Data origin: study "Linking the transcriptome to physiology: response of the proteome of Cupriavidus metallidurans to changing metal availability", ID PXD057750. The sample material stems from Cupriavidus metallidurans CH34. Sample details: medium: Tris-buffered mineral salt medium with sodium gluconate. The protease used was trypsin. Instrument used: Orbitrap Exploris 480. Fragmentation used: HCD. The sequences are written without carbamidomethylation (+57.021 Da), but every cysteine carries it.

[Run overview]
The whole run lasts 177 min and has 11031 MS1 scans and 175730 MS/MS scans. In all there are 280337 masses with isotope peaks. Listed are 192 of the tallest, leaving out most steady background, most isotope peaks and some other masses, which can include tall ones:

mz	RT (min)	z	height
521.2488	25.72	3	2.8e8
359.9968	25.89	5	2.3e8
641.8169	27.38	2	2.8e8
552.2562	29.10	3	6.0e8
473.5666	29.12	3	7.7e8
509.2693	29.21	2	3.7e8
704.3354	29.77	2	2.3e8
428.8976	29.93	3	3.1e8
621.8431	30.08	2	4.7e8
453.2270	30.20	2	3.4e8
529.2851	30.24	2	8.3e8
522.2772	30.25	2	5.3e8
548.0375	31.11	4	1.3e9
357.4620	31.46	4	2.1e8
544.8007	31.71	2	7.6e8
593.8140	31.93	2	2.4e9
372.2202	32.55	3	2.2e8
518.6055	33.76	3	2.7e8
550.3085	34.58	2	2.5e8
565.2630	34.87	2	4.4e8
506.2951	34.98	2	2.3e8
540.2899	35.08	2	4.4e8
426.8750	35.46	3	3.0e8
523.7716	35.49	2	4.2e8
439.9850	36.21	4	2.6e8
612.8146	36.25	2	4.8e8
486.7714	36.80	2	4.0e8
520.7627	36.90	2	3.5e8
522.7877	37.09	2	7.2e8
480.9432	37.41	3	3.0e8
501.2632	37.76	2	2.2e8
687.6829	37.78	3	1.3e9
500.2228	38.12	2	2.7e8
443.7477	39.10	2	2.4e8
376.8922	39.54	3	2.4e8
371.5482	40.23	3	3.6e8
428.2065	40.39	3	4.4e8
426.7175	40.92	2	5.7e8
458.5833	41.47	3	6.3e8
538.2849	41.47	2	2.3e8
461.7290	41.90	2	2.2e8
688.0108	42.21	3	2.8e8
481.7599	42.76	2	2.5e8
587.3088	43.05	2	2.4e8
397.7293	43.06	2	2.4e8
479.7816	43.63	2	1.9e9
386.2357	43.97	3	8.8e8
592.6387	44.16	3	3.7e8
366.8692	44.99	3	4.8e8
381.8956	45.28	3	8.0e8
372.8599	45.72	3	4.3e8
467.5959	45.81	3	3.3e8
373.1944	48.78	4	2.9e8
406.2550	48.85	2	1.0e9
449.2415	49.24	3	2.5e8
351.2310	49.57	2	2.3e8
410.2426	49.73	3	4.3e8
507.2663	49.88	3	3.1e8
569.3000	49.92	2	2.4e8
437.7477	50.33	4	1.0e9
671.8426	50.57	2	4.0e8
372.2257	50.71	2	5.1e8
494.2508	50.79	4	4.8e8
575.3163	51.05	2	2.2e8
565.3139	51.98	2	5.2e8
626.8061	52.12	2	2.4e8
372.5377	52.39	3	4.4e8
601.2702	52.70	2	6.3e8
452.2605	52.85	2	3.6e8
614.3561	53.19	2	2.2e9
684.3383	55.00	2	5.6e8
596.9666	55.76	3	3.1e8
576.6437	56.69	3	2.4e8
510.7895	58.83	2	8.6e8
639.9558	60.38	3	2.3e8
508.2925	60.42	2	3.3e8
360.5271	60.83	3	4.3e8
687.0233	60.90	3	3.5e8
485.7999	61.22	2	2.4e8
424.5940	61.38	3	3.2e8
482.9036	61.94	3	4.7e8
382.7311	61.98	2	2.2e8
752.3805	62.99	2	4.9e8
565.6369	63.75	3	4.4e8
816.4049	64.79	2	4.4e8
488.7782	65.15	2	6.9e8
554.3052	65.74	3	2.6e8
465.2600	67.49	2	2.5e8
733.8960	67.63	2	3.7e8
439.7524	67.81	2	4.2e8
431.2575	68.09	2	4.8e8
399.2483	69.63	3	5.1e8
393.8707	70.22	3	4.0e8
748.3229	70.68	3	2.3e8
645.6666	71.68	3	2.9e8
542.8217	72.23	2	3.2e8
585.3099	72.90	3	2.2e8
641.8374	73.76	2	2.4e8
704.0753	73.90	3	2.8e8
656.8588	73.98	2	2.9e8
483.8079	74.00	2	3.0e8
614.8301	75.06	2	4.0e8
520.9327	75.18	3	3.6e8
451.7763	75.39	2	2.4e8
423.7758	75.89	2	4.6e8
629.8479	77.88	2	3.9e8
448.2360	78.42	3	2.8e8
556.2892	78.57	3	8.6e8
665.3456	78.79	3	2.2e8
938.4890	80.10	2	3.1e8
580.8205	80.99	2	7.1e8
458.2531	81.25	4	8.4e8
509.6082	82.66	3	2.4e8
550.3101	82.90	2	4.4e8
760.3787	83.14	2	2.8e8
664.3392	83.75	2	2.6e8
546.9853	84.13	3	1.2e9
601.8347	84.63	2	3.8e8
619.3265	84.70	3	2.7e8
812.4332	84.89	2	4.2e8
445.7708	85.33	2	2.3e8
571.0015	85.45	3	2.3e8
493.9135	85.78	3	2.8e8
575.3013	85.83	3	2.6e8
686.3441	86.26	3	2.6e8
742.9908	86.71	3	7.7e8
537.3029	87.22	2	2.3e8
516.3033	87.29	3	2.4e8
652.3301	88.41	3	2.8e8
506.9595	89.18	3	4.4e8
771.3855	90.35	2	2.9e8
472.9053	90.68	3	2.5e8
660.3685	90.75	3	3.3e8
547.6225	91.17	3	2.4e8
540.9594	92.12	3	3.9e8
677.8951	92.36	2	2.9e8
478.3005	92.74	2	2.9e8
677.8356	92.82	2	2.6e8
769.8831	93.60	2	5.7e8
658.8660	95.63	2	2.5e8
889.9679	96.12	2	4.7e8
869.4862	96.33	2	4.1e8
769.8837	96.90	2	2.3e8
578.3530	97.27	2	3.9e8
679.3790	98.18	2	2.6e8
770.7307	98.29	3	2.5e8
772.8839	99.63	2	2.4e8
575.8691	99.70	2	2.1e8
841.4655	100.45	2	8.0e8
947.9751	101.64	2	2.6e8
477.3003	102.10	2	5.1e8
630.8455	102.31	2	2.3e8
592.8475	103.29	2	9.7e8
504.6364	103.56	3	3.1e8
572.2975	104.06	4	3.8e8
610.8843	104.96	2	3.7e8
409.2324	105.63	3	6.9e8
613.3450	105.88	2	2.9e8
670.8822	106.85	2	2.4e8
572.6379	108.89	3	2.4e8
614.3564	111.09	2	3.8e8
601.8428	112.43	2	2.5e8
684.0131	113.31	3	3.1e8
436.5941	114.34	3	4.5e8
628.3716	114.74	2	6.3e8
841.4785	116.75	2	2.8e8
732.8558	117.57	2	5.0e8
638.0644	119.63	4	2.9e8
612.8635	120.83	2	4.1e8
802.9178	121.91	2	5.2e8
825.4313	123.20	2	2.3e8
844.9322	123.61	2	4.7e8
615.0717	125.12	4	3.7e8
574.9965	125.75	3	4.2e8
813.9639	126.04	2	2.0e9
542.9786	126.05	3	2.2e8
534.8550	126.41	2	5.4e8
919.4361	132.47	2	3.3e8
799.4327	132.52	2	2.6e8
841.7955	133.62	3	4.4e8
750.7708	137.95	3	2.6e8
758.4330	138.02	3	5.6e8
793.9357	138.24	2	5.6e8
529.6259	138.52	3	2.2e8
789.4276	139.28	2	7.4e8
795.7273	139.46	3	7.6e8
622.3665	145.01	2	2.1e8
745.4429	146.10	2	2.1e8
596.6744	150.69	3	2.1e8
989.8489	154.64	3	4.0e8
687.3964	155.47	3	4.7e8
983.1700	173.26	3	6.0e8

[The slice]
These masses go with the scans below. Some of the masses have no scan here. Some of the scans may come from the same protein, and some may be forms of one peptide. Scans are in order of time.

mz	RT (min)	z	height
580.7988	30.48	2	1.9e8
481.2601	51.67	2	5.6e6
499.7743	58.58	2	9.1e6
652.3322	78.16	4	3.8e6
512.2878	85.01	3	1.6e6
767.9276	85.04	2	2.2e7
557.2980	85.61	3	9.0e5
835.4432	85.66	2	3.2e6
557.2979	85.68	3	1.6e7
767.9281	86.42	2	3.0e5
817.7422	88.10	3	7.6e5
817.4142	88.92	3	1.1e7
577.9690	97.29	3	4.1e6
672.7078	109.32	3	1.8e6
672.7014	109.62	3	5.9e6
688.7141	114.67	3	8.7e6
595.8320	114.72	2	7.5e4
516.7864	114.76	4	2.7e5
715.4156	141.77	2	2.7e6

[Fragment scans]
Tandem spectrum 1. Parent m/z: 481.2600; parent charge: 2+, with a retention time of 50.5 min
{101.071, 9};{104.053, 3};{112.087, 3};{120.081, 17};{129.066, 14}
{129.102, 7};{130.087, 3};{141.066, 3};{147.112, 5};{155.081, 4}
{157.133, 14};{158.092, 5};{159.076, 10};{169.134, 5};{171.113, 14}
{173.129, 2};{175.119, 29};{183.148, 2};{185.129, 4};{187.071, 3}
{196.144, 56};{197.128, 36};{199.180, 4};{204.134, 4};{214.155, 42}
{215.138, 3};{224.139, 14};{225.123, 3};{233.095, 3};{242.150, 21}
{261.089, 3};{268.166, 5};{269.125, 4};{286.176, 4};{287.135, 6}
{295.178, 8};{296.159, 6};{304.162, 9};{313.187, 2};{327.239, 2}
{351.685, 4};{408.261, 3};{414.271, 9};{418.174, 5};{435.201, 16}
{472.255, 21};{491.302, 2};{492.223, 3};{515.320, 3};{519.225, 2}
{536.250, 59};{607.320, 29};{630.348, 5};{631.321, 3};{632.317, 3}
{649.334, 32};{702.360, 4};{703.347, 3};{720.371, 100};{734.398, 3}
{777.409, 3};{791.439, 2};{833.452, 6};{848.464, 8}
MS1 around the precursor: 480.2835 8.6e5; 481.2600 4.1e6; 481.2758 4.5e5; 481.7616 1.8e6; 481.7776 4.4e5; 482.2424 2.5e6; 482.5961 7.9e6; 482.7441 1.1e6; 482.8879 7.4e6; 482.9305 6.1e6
Explained peaks: y6 at 720.371, y4 at 536.250, a2 at 214.155, int. LT-H2O at 197.128, y5 at 649.334, y1 at 175.119, prec-H2O 2+ at 472.255, b2 at 242.150, y3 at 435.201, b2-H2O at 224.139, int. IA-CO at 157.133, y2 at 304.162, a1 at 101.071, b3-H2O at 295.178, y2-NH3 at 287.135, y7 at 833.452, b3-NH3 at 296.159, y1-NH3 at 158.092, y3-NH3 at 418.174, int. ALT-H2O at 268.166, int. IA at 185.129, y6-H2O 2+ at 351.685, y6-H2O at 702.360, int. ALT at 286.176, b2-NH3 at 225.123, int. TM at 233.095, Imm-M at 104.053, b4-H2O at 408.261, y6-NH3 at 703.347, Imm-R-NH3 at 112.087, int. LT at 215.138, y5-H2O at 631.321, int. ME at 261.089, b3 at 313.187, y4-NH3 at 519.225
Interpretation: QIALTMER, confident, 99%
Protein: L,D-TPase catalytic domain-containing protein (Rmet_3815, Q1LGP1)

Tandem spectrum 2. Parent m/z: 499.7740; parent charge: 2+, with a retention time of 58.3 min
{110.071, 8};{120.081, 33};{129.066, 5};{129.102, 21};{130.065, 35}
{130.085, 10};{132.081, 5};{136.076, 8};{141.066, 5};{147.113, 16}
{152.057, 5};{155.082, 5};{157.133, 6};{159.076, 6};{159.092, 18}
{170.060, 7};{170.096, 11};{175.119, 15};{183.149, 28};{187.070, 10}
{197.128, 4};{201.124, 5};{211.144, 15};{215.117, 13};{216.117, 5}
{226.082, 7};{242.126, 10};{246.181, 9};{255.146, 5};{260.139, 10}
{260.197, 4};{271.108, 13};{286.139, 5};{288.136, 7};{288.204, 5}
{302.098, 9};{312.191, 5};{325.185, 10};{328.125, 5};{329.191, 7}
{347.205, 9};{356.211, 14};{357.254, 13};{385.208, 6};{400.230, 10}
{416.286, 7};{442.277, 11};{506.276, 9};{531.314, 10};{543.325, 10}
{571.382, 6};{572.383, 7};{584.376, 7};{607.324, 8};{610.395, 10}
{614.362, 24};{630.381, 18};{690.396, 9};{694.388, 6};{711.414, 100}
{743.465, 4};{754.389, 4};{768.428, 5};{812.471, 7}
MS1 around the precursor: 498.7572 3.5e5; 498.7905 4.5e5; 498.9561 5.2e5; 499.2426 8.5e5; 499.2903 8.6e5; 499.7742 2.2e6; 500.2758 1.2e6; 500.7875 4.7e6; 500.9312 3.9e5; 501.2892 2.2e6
Explained peaks: y7 at 711.414, y6 at 614.362, Imm-W at 159.092, y1 at 175.119, y7 2+ at 356.211, y4 at 400.230, a2 at 260.139, y7-H2O 2+ at 347.205, y3 at 329.191, b2 at 288.136, y7-NH3 at 694.388, int. TPL at 312.191, y2-NH3 at 255.146
Interpretation: WTPLTAGPR, confident, 99%
Protein: L,D-TPase catalytic domain-containing protein (Rmet_3815, Q1LGP1)

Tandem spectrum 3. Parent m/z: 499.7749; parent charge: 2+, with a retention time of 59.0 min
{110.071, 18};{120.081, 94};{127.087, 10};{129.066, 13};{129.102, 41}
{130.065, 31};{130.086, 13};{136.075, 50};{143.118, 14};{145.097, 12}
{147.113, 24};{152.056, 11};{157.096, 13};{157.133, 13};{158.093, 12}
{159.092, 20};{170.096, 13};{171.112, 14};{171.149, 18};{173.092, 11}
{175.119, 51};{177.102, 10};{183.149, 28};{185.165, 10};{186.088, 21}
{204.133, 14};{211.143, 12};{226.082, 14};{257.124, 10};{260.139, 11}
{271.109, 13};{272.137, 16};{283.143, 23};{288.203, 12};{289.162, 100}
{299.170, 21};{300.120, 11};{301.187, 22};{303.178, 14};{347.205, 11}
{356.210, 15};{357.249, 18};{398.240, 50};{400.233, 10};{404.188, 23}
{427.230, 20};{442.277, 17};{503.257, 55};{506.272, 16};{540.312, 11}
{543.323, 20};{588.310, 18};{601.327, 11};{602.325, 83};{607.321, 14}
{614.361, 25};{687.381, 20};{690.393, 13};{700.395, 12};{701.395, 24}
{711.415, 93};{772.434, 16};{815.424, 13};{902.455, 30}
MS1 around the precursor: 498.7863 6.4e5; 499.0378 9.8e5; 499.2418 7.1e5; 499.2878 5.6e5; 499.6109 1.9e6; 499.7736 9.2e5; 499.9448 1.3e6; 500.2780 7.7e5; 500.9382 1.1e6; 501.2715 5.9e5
Same precursor as scan 2. The peaks in common include scan 2's y1, y4, y6, y7 and y7 2+.
Explained peaks: y7 at 711.415, y1 at 175.119, y6 at 614.361, y6-NH3 2+ at 299.170, Imm-W at 159.092, y7 2+ at 356.210, y1-NH3 at 158.093, y7-H2O 2+ at 347.205, a2 at 260.139, y4 at 400.233
Interpretation: WTPLTAGPR, confident, 98%
Protein: L,D-TPase catalytic domain-containing protein (Rmet_3815, Q1LGP1)

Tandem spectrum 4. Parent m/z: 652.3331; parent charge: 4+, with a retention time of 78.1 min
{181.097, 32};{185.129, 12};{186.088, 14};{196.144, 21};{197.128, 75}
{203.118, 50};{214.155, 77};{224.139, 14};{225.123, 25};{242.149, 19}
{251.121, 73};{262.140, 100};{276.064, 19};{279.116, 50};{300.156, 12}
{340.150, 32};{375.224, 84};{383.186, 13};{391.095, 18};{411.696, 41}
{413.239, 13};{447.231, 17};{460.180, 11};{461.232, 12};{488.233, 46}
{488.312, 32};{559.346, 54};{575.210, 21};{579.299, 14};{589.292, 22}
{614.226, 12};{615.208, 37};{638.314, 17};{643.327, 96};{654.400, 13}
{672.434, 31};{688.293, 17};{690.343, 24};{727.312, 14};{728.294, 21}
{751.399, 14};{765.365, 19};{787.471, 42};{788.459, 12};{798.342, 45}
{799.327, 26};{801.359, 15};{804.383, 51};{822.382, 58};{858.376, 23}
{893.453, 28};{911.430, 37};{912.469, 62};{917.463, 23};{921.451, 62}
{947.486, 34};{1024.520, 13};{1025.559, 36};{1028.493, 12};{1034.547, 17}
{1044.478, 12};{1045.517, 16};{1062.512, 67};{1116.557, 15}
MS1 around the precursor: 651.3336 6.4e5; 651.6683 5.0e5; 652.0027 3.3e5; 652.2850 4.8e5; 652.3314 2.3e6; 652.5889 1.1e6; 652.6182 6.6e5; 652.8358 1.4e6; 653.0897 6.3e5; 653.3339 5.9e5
Explained peaks: y18-H2O 2+ at 912.469, b9 at 921.451, b8 at 822.382, y7 at 804.383, b8 2+ at 411.696, b18-NH3 2+ at 893.453, y6 at 690.343, y8 at 917.463, y5 at 589.292, b7 at 765.365, b10 at 1034.547, y9 at 1045.517, y10 at 1116.557, b5 at 579.299, b7 2+ at 383.186, y9-NH3 at 1028.493, int. LDA at 300.156, b9 2+ at 461.232
Interpretation: RHGLDADGVIGQGTLAQLNTTPSER, fairly confident, 90%
Protein: L,D-TPase catalytic domain-containing protein (Rmet_3815, Q1LGP1)

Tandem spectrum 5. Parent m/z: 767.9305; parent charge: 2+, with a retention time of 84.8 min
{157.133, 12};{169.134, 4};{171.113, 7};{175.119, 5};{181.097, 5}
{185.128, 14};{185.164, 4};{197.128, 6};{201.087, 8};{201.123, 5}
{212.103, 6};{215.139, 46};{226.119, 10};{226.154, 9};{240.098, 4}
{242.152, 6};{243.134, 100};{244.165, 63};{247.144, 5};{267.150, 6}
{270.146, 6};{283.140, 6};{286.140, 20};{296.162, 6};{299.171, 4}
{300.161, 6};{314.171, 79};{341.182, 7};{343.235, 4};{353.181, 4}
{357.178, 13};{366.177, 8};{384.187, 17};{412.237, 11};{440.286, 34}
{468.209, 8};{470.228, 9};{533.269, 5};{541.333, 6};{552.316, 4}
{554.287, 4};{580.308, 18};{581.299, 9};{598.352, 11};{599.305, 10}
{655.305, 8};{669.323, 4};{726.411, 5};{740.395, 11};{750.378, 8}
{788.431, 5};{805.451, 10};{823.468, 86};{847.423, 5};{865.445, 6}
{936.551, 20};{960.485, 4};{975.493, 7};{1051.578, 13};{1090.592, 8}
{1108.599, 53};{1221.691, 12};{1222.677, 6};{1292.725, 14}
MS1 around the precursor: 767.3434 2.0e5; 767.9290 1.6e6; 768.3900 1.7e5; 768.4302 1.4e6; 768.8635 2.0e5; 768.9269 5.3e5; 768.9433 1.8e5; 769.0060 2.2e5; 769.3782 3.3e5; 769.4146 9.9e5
Explained peaks: b2 at 243.134, y8 at 823.468, b3 at 314.171, y2 at 244.165, y11 at 1108.599, a2 at 215.139, y4 at 440.286, int. LGD at 286.140, y9 at 936.551, int. PQGTPV at 580.308, int. PQGT at 384.187, y13 at 1292.725, int. AL at 185.128, int. ALGD at 357.178, y10 at 1051.578, y12 at 1221.691, int. AL-CO at 157.133, y6 at 598.352, y8 2+ at 412.237, y8-H2O at 805.451, int. PQ at 226.119, b6 at 599.305, y2-H2O at 226.154, b6-H2O at 581.299, int. EA at 201.087, y11-H2O at 1090.592, int. LG at 171.113, int. PQG at 283.140, y5 at 541.333, int. PV at 197.128, int. ALG at 242.152, b3-H2O at 296.162, y7 at 726.411, y3 at 343.235, int. PV-CO at 169.134
Interpretation: LEALGDLPQGTPVPK, confident, 99%
Protein: L,D-TPase catalytic domain-containing protein (Rmet_3815, Q1LGP1)

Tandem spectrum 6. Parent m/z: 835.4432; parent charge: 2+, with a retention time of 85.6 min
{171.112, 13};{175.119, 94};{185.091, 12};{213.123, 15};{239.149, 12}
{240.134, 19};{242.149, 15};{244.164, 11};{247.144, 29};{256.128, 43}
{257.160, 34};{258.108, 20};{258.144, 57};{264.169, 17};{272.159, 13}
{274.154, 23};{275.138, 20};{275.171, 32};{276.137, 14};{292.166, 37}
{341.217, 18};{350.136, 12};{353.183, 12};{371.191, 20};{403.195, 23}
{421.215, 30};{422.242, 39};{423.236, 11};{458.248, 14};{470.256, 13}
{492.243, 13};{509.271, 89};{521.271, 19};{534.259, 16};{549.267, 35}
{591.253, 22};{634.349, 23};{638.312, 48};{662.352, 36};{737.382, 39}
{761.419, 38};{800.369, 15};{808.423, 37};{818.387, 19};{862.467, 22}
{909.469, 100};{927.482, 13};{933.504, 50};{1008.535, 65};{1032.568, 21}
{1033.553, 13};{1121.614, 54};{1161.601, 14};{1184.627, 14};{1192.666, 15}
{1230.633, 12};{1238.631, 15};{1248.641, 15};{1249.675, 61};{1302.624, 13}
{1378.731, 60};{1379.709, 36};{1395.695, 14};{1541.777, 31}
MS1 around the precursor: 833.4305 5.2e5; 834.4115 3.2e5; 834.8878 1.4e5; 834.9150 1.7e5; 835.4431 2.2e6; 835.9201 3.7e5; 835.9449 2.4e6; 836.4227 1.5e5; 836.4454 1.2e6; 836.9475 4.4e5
Explained peaks: y8 at 909.469, y4 at 509.271, y9 at 1008.535, y12 at 1249.675, y13 at 1378.731, y2-NH3 at 258.144, y10 at 1121.614, b9 at 933.504, y5 at 638.312, y6 at 737.382, y3 at 422.242, b7 at 761.419, b2 at 292.166, y7 at 808.423, b6 at 662.352, b5 at 549.267, y2-H2O at 257.160, y2 at 275.171, y14 at 1541.777, b3 at 421.215, b3-H2O at 403.195, b2-H2O at 274.154, b8 at 862.467, b10 at 1032.568, b2-NH3 at 275.138, int. EGA at 258.108, int. EGAL at 371.191, a5 at 521.271, int. GALV at 341.217, a2 at 264.169, y11 at 1192.666, b12 at 1248.641, int. GAL at 242.149, b9-H2O 2+ at 458.248, b11 at 1161.601, b13 at 1395.695, int. VTA at 272.159, int. AV at 171.112, y4-NH3 at 492.243, b12-H2O at 1230.633, int. YEG at 350.136
Interpretation: KYEGALVTAVESFQK, confident, 99%
Protein: L,D-TPase catalytic domain-containing protein (Rmet_3815, Q1LGP1)

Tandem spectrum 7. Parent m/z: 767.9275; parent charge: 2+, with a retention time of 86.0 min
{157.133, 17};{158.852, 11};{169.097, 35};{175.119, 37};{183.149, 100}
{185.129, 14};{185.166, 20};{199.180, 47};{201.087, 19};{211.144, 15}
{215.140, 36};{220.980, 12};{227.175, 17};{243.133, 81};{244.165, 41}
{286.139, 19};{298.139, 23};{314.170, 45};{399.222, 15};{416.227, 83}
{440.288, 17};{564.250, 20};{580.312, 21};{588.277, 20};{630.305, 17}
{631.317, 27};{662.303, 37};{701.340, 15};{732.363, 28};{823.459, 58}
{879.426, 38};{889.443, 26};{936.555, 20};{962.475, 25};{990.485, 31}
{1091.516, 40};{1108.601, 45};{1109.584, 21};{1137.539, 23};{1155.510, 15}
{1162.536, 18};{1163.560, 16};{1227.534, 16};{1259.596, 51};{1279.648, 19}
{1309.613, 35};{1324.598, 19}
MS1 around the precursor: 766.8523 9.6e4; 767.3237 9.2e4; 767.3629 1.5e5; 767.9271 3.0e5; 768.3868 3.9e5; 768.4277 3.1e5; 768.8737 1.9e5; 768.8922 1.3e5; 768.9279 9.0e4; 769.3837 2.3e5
Same precursor as scan 5. Shared peaks include that scan's b2, b3, y2, y4, y8, y9 and y11.
Explained peaks: b2 at 243.133, y8 at 823.459, y11 at 1108.601, b3 at 314.170, y2 at 244.165, a2 at 215.140, y9 at 936.555, int. LGD at 286.139, y4 at 440.288, int. LGDL at 399.222
Interpretation: LEALGDLPQGTPVPK, confident, 99%
Protein: L,D-TPase catalytic domain-containing protein (Rmet_3815, Q1LGP1)

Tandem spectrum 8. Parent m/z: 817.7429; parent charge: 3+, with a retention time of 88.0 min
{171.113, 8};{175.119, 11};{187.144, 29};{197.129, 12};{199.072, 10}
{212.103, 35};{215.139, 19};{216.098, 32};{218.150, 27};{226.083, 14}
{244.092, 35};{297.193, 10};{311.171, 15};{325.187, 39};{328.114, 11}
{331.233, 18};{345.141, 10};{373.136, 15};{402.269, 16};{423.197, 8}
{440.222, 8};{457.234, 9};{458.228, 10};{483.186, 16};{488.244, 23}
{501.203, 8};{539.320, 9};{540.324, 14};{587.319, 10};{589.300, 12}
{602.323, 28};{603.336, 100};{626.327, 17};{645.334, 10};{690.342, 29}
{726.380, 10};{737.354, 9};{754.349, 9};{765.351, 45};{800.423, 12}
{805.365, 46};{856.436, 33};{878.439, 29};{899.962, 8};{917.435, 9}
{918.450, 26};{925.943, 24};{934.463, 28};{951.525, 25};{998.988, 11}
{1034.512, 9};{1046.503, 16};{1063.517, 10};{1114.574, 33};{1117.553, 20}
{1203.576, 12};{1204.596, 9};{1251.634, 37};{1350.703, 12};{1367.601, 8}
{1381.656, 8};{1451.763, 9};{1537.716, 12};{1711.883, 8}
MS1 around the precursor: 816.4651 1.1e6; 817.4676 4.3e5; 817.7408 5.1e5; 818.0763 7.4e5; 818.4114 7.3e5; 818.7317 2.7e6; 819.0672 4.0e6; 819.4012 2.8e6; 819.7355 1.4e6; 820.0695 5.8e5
Explained peaks: y7 at 805.365, b8 at 765.351, int. ADG at 244.092, b4 2+ at 212.103, b9 at 878.439, y6 at 690.342, y8 at 918.450, y4 at 488.244, y10 at 1117.553, y9 at 1046.503, y5 at 589.300, b13-H2O at 1203.576, y1 at 175.119, b11 at 1063.517, int. QLN[Deamidated]T at 458.228, a8 at 737.354, b10-H2O at 917.435, b4 at 423.197
Interpretation: HGLDADGVIGQGTLAQLN[Deamidated]TTPSER, confident, 99%
Protein: L,D-TPase catalytic domain-containing protein (Rmet_3815, Q1LGP1)

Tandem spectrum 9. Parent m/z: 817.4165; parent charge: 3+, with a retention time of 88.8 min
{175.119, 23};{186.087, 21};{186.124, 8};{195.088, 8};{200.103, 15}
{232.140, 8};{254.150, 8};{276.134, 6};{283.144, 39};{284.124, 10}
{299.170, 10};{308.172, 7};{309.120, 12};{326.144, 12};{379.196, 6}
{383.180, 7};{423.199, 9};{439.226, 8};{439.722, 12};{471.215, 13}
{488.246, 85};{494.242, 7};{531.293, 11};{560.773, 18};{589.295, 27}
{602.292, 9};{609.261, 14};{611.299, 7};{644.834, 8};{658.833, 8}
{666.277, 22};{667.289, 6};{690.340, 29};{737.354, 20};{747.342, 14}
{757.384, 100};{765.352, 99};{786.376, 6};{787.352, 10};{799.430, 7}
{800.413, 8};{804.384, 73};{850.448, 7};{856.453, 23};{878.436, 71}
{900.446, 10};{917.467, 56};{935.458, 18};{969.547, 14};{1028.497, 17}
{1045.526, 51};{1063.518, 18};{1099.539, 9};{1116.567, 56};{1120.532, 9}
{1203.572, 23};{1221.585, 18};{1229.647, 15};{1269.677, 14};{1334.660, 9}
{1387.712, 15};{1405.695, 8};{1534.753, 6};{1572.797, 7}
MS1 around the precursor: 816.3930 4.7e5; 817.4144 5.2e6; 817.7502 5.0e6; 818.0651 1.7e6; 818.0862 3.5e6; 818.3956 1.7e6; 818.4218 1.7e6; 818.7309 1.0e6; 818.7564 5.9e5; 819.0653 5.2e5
Against scan 8, the neutral mass is about 0.98 Da lighter. Shared peaks include that scan's b4, b8, b9, b11, y1, y4, y5 and y6. Shifted by that mass: scan 8's y7 to 804.384, y8 to 917.467, y9 to 1045.526, y10 to 1116.567.
Explained peaks: b8 at 765.352, y4 at 488.246, y7 at 804.384, b9 at 878.436, y8 at 917.467, y10 at 1116.567, y9 at 1045.526, y6 at 690.340, y5 at 589.295, b13-H2O at 1203.572, y1 at 175.119, b7 at 666.277, int. GQ at 186.087, a8 at 737.354, b12 2+ at 560.773, b13 at 1221.585, b11 at 1063.518, b10 at 935.458, y9-NH3 at 1028.497, int. AQ at 200.103, y13 at 1387.712, y11 at 1229.647, b6 at 609.261, b8-H2O at 747.342, y4-NH3 at 471.215, b9 2+ at 439.722, y7-NH3 at 787.352, y8-NH3 at 900.446, int. IGQ at 299.170, b14 at 1334.660, b4 at 423.199, b13-H2O 2+ at 602.292, y10-NH3 at 1099.539, b12 at 1120.532, b15 at 1405.695, b14-H2O 2+ at 658.833, b2 at 195.088, b3 at 308.172, b8 2+ at 383.180, b13 2+ at 611.299, y15 at 1572.797, y7-H2O at 786.376
Interpretation: HGLDADGVIGQGTLAQLNTTPSER, confident, 99%
Protein: L,D-TPase catalytic domain-containing protein (Rmet_3815, Q1LGP1)

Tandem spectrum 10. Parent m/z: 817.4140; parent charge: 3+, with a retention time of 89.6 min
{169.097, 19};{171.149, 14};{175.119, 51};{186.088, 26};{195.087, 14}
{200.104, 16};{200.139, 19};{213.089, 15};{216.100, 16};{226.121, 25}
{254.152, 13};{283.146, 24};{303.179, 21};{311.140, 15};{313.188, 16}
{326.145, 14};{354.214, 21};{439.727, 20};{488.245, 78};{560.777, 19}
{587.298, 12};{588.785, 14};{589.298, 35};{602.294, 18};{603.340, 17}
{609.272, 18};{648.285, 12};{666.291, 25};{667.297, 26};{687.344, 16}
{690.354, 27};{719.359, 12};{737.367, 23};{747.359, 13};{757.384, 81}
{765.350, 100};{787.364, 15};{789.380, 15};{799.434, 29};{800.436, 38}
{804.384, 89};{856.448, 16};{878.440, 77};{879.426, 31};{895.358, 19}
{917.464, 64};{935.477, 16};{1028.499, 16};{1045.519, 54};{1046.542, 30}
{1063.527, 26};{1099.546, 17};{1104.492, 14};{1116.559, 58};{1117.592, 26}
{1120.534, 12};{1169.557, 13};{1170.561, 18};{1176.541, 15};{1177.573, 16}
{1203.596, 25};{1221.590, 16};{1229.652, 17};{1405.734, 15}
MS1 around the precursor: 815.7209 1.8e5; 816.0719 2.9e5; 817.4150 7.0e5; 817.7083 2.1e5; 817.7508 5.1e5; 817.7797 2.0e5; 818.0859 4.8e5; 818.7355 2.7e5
The same precursor as scan 9. The peaks in common include that scan's y4, y5, y6, y7, y8, y9, y10 and y11.
Explained peaks: b8 at 765.350, y7 at 804.384, y4 at 488.245, b9 at 878.440, y8 at 917.464, y10 at 1116.559, y9 at 1045.519, y1 at 175.119, y5 at 589.298, y6 at 690.354, b11 at 1063.527, int. GQ at 186.088, b7 at 666.291, b13-H2O at 1203.596, b9 2+ at 439.727, b12 2+ at 560.777, b13-H2O 2+ at 602.294, b6 at 609.272, y11 at 1229.652, y10-NH3 at 1099.546, y9-NH3 at 1028.499, b13 at 1221.590, int. NT at 216.100, int. AQ at 200.104, int. LAQ at 313.188, b15 at 1405.734, y7-NH3 at 787.364, b2 at 195.087, b12 at 1120.534, b7-H2O at 648.285
Interpretation: HGLDADGVIGQGTLAQLNTTPSER, confident, 99%
Protein: L,D-TPase catalytic domain-containing protein (Rmet_3815, Q1LGP1)

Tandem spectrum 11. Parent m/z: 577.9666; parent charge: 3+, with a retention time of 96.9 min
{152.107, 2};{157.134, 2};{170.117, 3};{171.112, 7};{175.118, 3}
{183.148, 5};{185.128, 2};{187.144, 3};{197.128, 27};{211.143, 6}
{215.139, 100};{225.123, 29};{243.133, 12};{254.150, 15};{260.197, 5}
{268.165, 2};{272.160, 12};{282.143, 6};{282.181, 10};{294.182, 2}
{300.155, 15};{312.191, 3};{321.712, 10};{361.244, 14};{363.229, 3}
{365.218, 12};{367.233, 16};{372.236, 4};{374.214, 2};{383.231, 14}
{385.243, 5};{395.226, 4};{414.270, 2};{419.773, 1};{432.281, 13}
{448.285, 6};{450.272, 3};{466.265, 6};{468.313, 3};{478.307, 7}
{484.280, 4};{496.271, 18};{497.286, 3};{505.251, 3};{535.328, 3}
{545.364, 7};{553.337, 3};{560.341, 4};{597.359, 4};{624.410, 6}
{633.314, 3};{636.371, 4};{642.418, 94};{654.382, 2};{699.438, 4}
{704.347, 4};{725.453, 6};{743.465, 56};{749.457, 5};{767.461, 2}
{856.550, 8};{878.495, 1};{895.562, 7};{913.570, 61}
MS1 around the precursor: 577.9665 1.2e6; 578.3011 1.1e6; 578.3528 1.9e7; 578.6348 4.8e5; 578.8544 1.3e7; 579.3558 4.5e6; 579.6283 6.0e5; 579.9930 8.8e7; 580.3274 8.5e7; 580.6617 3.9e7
Explained peaks: b5-NH3 at 466.265, y6 at 704.347, y4 at 505.251, y1 at 175.118, y5 at 633.314, b2 at 185.128, y3 at 374.214, a2 at 157.134
Interpretation: LAIGQPYDGLAQMAQR, fairly confident, 90%
Protein: L,D-TPase catalytic domain-containing protein (Rmet_3815, Q1LGP1)
Likely co-fragmented peptide: ELGLTPLATIK [z=2] - b2 at 243.133, y2 at 260.197, b3 at 300.155, y3 at 361.244, y4 at 432.281, y5 at 545.364, y6 at 642.418, y7 at 743.465, y8 at 856.550, y9 at 913.570

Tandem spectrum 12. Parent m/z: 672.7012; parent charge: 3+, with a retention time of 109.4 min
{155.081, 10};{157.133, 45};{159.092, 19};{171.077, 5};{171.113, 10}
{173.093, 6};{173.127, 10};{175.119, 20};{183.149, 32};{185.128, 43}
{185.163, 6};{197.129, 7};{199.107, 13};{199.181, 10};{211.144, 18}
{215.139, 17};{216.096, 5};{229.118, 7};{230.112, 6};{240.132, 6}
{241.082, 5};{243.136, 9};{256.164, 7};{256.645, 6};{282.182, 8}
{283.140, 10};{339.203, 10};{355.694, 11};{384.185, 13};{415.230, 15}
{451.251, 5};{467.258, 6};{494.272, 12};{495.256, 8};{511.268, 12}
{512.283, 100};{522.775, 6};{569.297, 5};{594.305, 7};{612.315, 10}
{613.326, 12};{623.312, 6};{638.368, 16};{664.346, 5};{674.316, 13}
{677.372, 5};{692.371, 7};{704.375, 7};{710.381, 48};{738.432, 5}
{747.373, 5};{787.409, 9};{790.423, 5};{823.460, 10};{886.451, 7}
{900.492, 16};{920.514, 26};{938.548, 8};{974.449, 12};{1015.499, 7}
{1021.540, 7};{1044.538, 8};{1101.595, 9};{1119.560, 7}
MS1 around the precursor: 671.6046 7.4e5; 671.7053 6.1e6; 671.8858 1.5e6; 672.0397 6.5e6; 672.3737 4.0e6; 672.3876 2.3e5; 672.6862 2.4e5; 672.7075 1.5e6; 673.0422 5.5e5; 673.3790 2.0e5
Explained peaks: y5 at 512.283, y7 at 710.381, a2 at 157.133, b2 at 185.128, int. PL-CO at 183.149, y9 at 920.514, Imm-W at 159.092, int. PL at 211.144, y4 at 415.230, int. TP at 199.107, int. PLWN at 511.268, y6 at 613.326, y7 2+ at 355.694, y8 at 823.460, int. PG at 155.081, int. TP-CO at 171.113, int. PLWNT at 612.315, b4-H2O at 339.203, y5-NH3 at 495.256, y7-H2O at 692.371, b3 at 256.164, y5 2+ at 256.645, b5-H2O at 467.258, int. AT at 173.093, int. TQ at 230.112, int. NT at 216.096
Interpretation: ALATQPLWNTPLPTPPGNK, fairly confident, 90%
Protein: L,D-TPase catalytic domain-containing protein (Rmet_3815, Q1LGP1)

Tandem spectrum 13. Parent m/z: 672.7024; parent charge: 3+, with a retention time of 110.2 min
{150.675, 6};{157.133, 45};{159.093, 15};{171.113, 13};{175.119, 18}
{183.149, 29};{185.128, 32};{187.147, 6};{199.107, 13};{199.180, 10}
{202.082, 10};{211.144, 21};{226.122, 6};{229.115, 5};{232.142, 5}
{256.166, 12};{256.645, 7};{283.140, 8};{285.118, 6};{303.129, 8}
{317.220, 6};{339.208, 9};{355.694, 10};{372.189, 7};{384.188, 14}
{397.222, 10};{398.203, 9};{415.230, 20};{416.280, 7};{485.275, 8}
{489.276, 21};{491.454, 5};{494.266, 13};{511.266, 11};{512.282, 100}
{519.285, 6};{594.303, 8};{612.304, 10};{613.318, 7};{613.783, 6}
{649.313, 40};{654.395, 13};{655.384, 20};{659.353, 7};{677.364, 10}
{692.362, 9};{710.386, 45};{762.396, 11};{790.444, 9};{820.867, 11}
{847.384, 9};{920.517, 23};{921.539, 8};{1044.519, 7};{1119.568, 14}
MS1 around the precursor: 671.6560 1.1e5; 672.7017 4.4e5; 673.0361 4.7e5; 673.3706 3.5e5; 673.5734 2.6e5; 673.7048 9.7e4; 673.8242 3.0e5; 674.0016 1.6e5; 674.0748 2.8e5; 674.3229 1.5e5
The same precursor as scan 12. Shared peaks include that scan's b2, b3, y4, y5, y5 2+, y7, y7 2+ and y9.
Explained peaks: y5 at 512.282, y7 at 710.386, a2 at 157.133, b2 at 185.128, int. PL-CO at 183.149, y9 at 920.517, int. PL at 211.144, y4 at 415.230, Imm-W at 159.093, int. TP-CO at 171.113, int. TP at 199.107, b3 at 256.166, int. PLWN at 511.266, y4-H2O at 397.222, y7 2+ at 355.694, y7-H2O at 692.362, y4-NH3 at 398.203, b5 at 485.275, y5 2+ at 256.645
Interpretation: ALATQPLWNTPLPTPPGNK, fairly confident, 90%
Protein: L,D-TPase catalytic domain-containing protein (Rmet_3815, Q1LGP1)

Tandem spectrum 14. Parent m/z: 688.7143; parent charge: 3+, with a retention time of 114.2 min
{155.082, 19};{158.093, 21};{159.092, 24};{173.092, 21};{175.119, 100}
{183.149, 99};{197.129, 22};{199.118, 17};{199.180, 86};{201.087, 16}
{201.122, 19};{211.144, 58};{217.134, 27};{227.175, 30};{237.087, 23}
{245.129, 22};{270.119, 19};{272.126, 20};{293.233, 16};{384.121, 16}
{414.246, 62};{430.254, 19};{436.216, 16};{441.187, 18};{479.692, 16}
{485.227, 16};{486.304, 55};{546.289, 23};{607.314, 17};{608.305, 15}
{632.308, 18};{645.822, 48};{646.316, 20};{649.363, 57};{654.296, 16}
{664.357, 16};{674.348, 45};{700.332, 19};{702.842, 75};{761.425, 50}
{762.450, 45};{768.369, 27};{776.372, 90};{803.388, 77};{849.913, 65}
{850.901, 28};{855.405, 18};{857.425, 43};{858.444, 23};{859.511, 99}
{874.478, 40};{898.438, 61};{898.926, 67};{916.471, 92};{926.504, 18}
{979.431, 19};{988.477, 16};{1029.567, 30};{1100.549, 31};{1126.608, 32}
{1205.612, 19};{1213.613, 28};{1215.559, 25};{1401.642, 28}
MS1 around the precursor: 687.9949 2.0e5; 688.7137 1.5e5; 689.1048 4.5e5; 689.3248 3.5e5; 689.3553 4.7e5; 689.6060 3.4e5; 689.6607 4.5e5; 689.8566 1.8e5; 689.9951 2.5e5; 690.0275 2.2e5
Explained peaks: y1 at 175.119, y7 at 859.511, a2 at 183.149, b2 at 211.144, y5 at 649.363, y4 at 486.304, y6 at 762.450, b9 at 874.478, y1-NH3 at 158.093, int. EAA at 272.126, y7 2+ at 430.254
Interpretation: LPAAIHEAAPSFPLYPTLR, fairly confident, 90%
Protein: L,D-TPase catalytic domain-containing protein (Rmet_3815, Q1LGP1)

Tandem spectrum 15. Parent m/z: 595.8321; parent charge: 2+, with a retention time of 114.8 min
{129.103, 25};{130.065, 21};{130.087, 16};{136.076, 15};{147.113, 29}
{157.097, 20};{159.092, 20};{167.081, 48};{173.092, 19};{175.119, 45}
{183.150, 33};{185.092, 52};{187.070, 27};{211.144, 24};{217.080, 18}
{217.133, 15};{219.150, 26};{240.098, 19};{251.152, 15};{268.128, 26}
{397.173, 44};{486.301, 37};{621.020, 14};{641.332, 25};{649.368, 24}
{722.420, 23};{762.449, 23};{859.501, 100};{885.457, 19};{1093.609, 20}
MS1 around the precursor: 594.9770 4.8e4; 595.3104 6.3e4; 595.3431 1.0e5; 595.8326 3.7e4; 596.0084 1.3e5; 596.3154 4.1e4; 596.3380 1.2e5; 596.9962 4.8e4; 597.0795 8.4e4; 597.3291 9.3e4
Compared with scan 14, this peptide measures about 873.47 Da lighter. The peaks in common include that scan's y1, y4, y5, y6 and y7.
Explained peaks: y7 at 859.501, b2 at 185.092, b2-H2O at 167.081, y1 at 175.119, y4 at 486.301, int. PL-CO at 183.150, int. PL at 211.144, y5 at 649.368, y6 at 762.449, a2 at 157.097, y9 at 1093.609, b8-H2O at 885.457, Imm-Y at 136.076
Interpretation: PSFPLYPTLR, confident, 99%
Protein: L,D-TPase catalytic domain-containing protein (Rmet_3815, Q1LGP1)

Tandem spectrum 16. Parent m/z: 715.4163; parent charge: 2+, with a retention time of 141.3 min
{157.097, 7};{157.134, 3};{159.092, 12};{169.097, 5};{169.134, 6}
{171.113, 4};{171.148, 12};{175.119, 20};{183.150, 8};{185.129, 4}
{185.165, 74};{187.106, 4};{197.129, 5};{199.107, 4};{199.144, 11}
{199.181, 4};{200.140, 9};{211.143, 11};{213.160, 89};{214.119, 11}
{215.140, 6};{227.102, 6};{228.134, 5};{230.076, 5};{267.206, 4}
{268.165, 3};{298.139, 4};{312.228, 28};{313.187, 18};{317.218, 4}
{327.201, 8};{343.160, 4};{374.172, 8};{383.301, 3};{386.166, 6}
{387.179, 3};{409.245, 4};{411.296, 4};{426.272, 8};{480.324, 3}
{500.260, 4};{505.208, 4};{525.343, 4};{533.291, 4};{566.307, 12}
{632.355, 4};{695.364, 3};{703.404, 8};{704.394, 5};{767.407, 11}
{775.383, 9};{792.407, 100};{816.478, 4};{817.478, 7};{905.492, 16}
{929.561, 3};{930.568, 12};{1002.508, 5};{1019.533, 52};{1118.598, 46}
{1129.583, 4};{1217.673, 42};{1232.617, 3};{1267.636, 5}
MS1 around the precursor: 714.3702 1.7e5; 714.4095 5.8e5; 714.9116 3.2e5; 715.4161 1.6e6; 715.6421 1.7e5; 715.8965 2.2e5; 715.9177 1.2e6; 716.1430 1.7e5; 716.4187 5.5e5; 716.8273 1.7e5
Explained peaks: y6 at 792.407, b2 at 213.160, a2 at 185.165, y8 at 1019.533, y9 at 1118.598, y10 at 1217.673, b3 at 312.228, y1 at 175.119, int. VVN at 313.187, y7 at 905.492, int. VV-CO at 171.148, y4 at 566.307, int. VN at 214.119, int. VV at 199.144, int. IP at 211.143, y6-NH3 at 775.383, int. NI-CO at 200.140, int. PEF at 374.172, int. IVVN at 426.272, int. VNI at 327.201, int. IP-CO at 183.150, int. PE at 227.102, int. NI at 228.134, y8-NH3 at 1002.508, b4 at 411.296, b5 at 525.343, int. PEFM at 505.208, int. PE-CO at 199.107, a4 at 383.301
Interpretation: VIVVNIPEFMLR, confident, 99%
Protein: L,D-TPase catalytic domain-containing protein (Rmet_3815, Q1LGP1)

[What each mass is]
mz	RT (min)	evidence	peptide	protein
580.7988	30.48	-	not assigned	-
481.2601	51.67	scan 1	QIALTMER	L,D-TPase catalytic domain-containing protein (Q1LGP1)
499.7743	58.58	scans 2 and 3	WTPLTAGPR	L,D-TPase catalytic domain-containing protein (Q1LGP1)
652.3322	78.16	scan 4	RHGLDADGVIGQGTLAQLNTTPSER	L,D-TPase catalytic domain-containing protein (Q1LGP1)
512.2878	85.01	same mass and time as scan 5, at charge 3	LEALGDLPQGTPVPK	L,D-TPase catalytic domain-containing protein (Q1LGP1)
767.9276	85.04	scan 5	LEALGDLPQGTPVPK	L,D-TPase catalytic domain-containing protein (Q1LGP1)
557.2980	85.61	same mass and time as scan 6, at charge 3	KYEGALVTAVESFQK	L,D-TPase catalytic domain-containing protein (Q1LGP1)
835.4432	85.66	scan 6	KYEGALVTAVESFQK	L,D-TPase catalytic domain-containing protein (Q1LGP1)
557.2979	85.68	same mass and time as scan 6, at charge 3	KYEGALVTAVESFQK	L,D-TPase catalytic domain-containing protein (Q1LGP1)
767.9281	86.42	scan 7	LEALGDLPQGTPVPK	L,D-TPase catalytic domain-containing protein (Q1LGP1)
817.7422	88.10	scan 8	HGLDADGVIGQGTLAQLN[Deamidated]TTPSER	L,D-TPase catalytic domain-containing protein (Q1LGP1)
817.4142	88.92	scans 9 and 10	HGLDADGVIGQGTLAQLNTTPSER	L,D-TPase catalytic domain-containing protein (Q1LGP1)
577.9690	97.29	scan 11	LAIGQPYDGLAQMAQR	L,D-TPase catalytic domain-containing protein (Q1LGP1)
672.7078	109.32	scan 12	ALATQPLWNTPLPTPPGNK	L,D-TPase catalytic domain-containing protein (Q1LGP1)
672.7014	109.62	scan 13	ALATQPLWNTPLPTPPGNK	L,D-TPase catalytic domain-containing protein (Q1LGP1)
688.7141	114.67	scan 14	LPAAIHEAAPSFPLYPTLR	L,D-TPase catalytic domain-containing protein (Q1LGP1)
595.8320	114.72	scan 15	PSFPLYPTLR	L,D-TPase catalytic domain-containing protein (Q1LGP1)
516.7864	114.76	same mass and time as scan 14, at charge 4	LPAAIHEAAPSFPLYPTLR	L,D-TPase catalytic domain-containing protein (Q1LGP1)
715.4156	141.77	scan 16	VIVVNIPEFMLR	L,D-TPase catalytic domain-containing protein (Q1LGP1)

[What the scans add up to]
- Scans 1, 2, 3, 4, 5, 6, 7, 8, 9, 10, 11, 12, 13, 14, 15 and 16: 11 peptides of L,D-TPase catalytic domain-containing protein (Rmet_3815, Q1LGP1). These scans cover residues 154-172, 180-269, 272-279 and 282-302 of its 540 residues.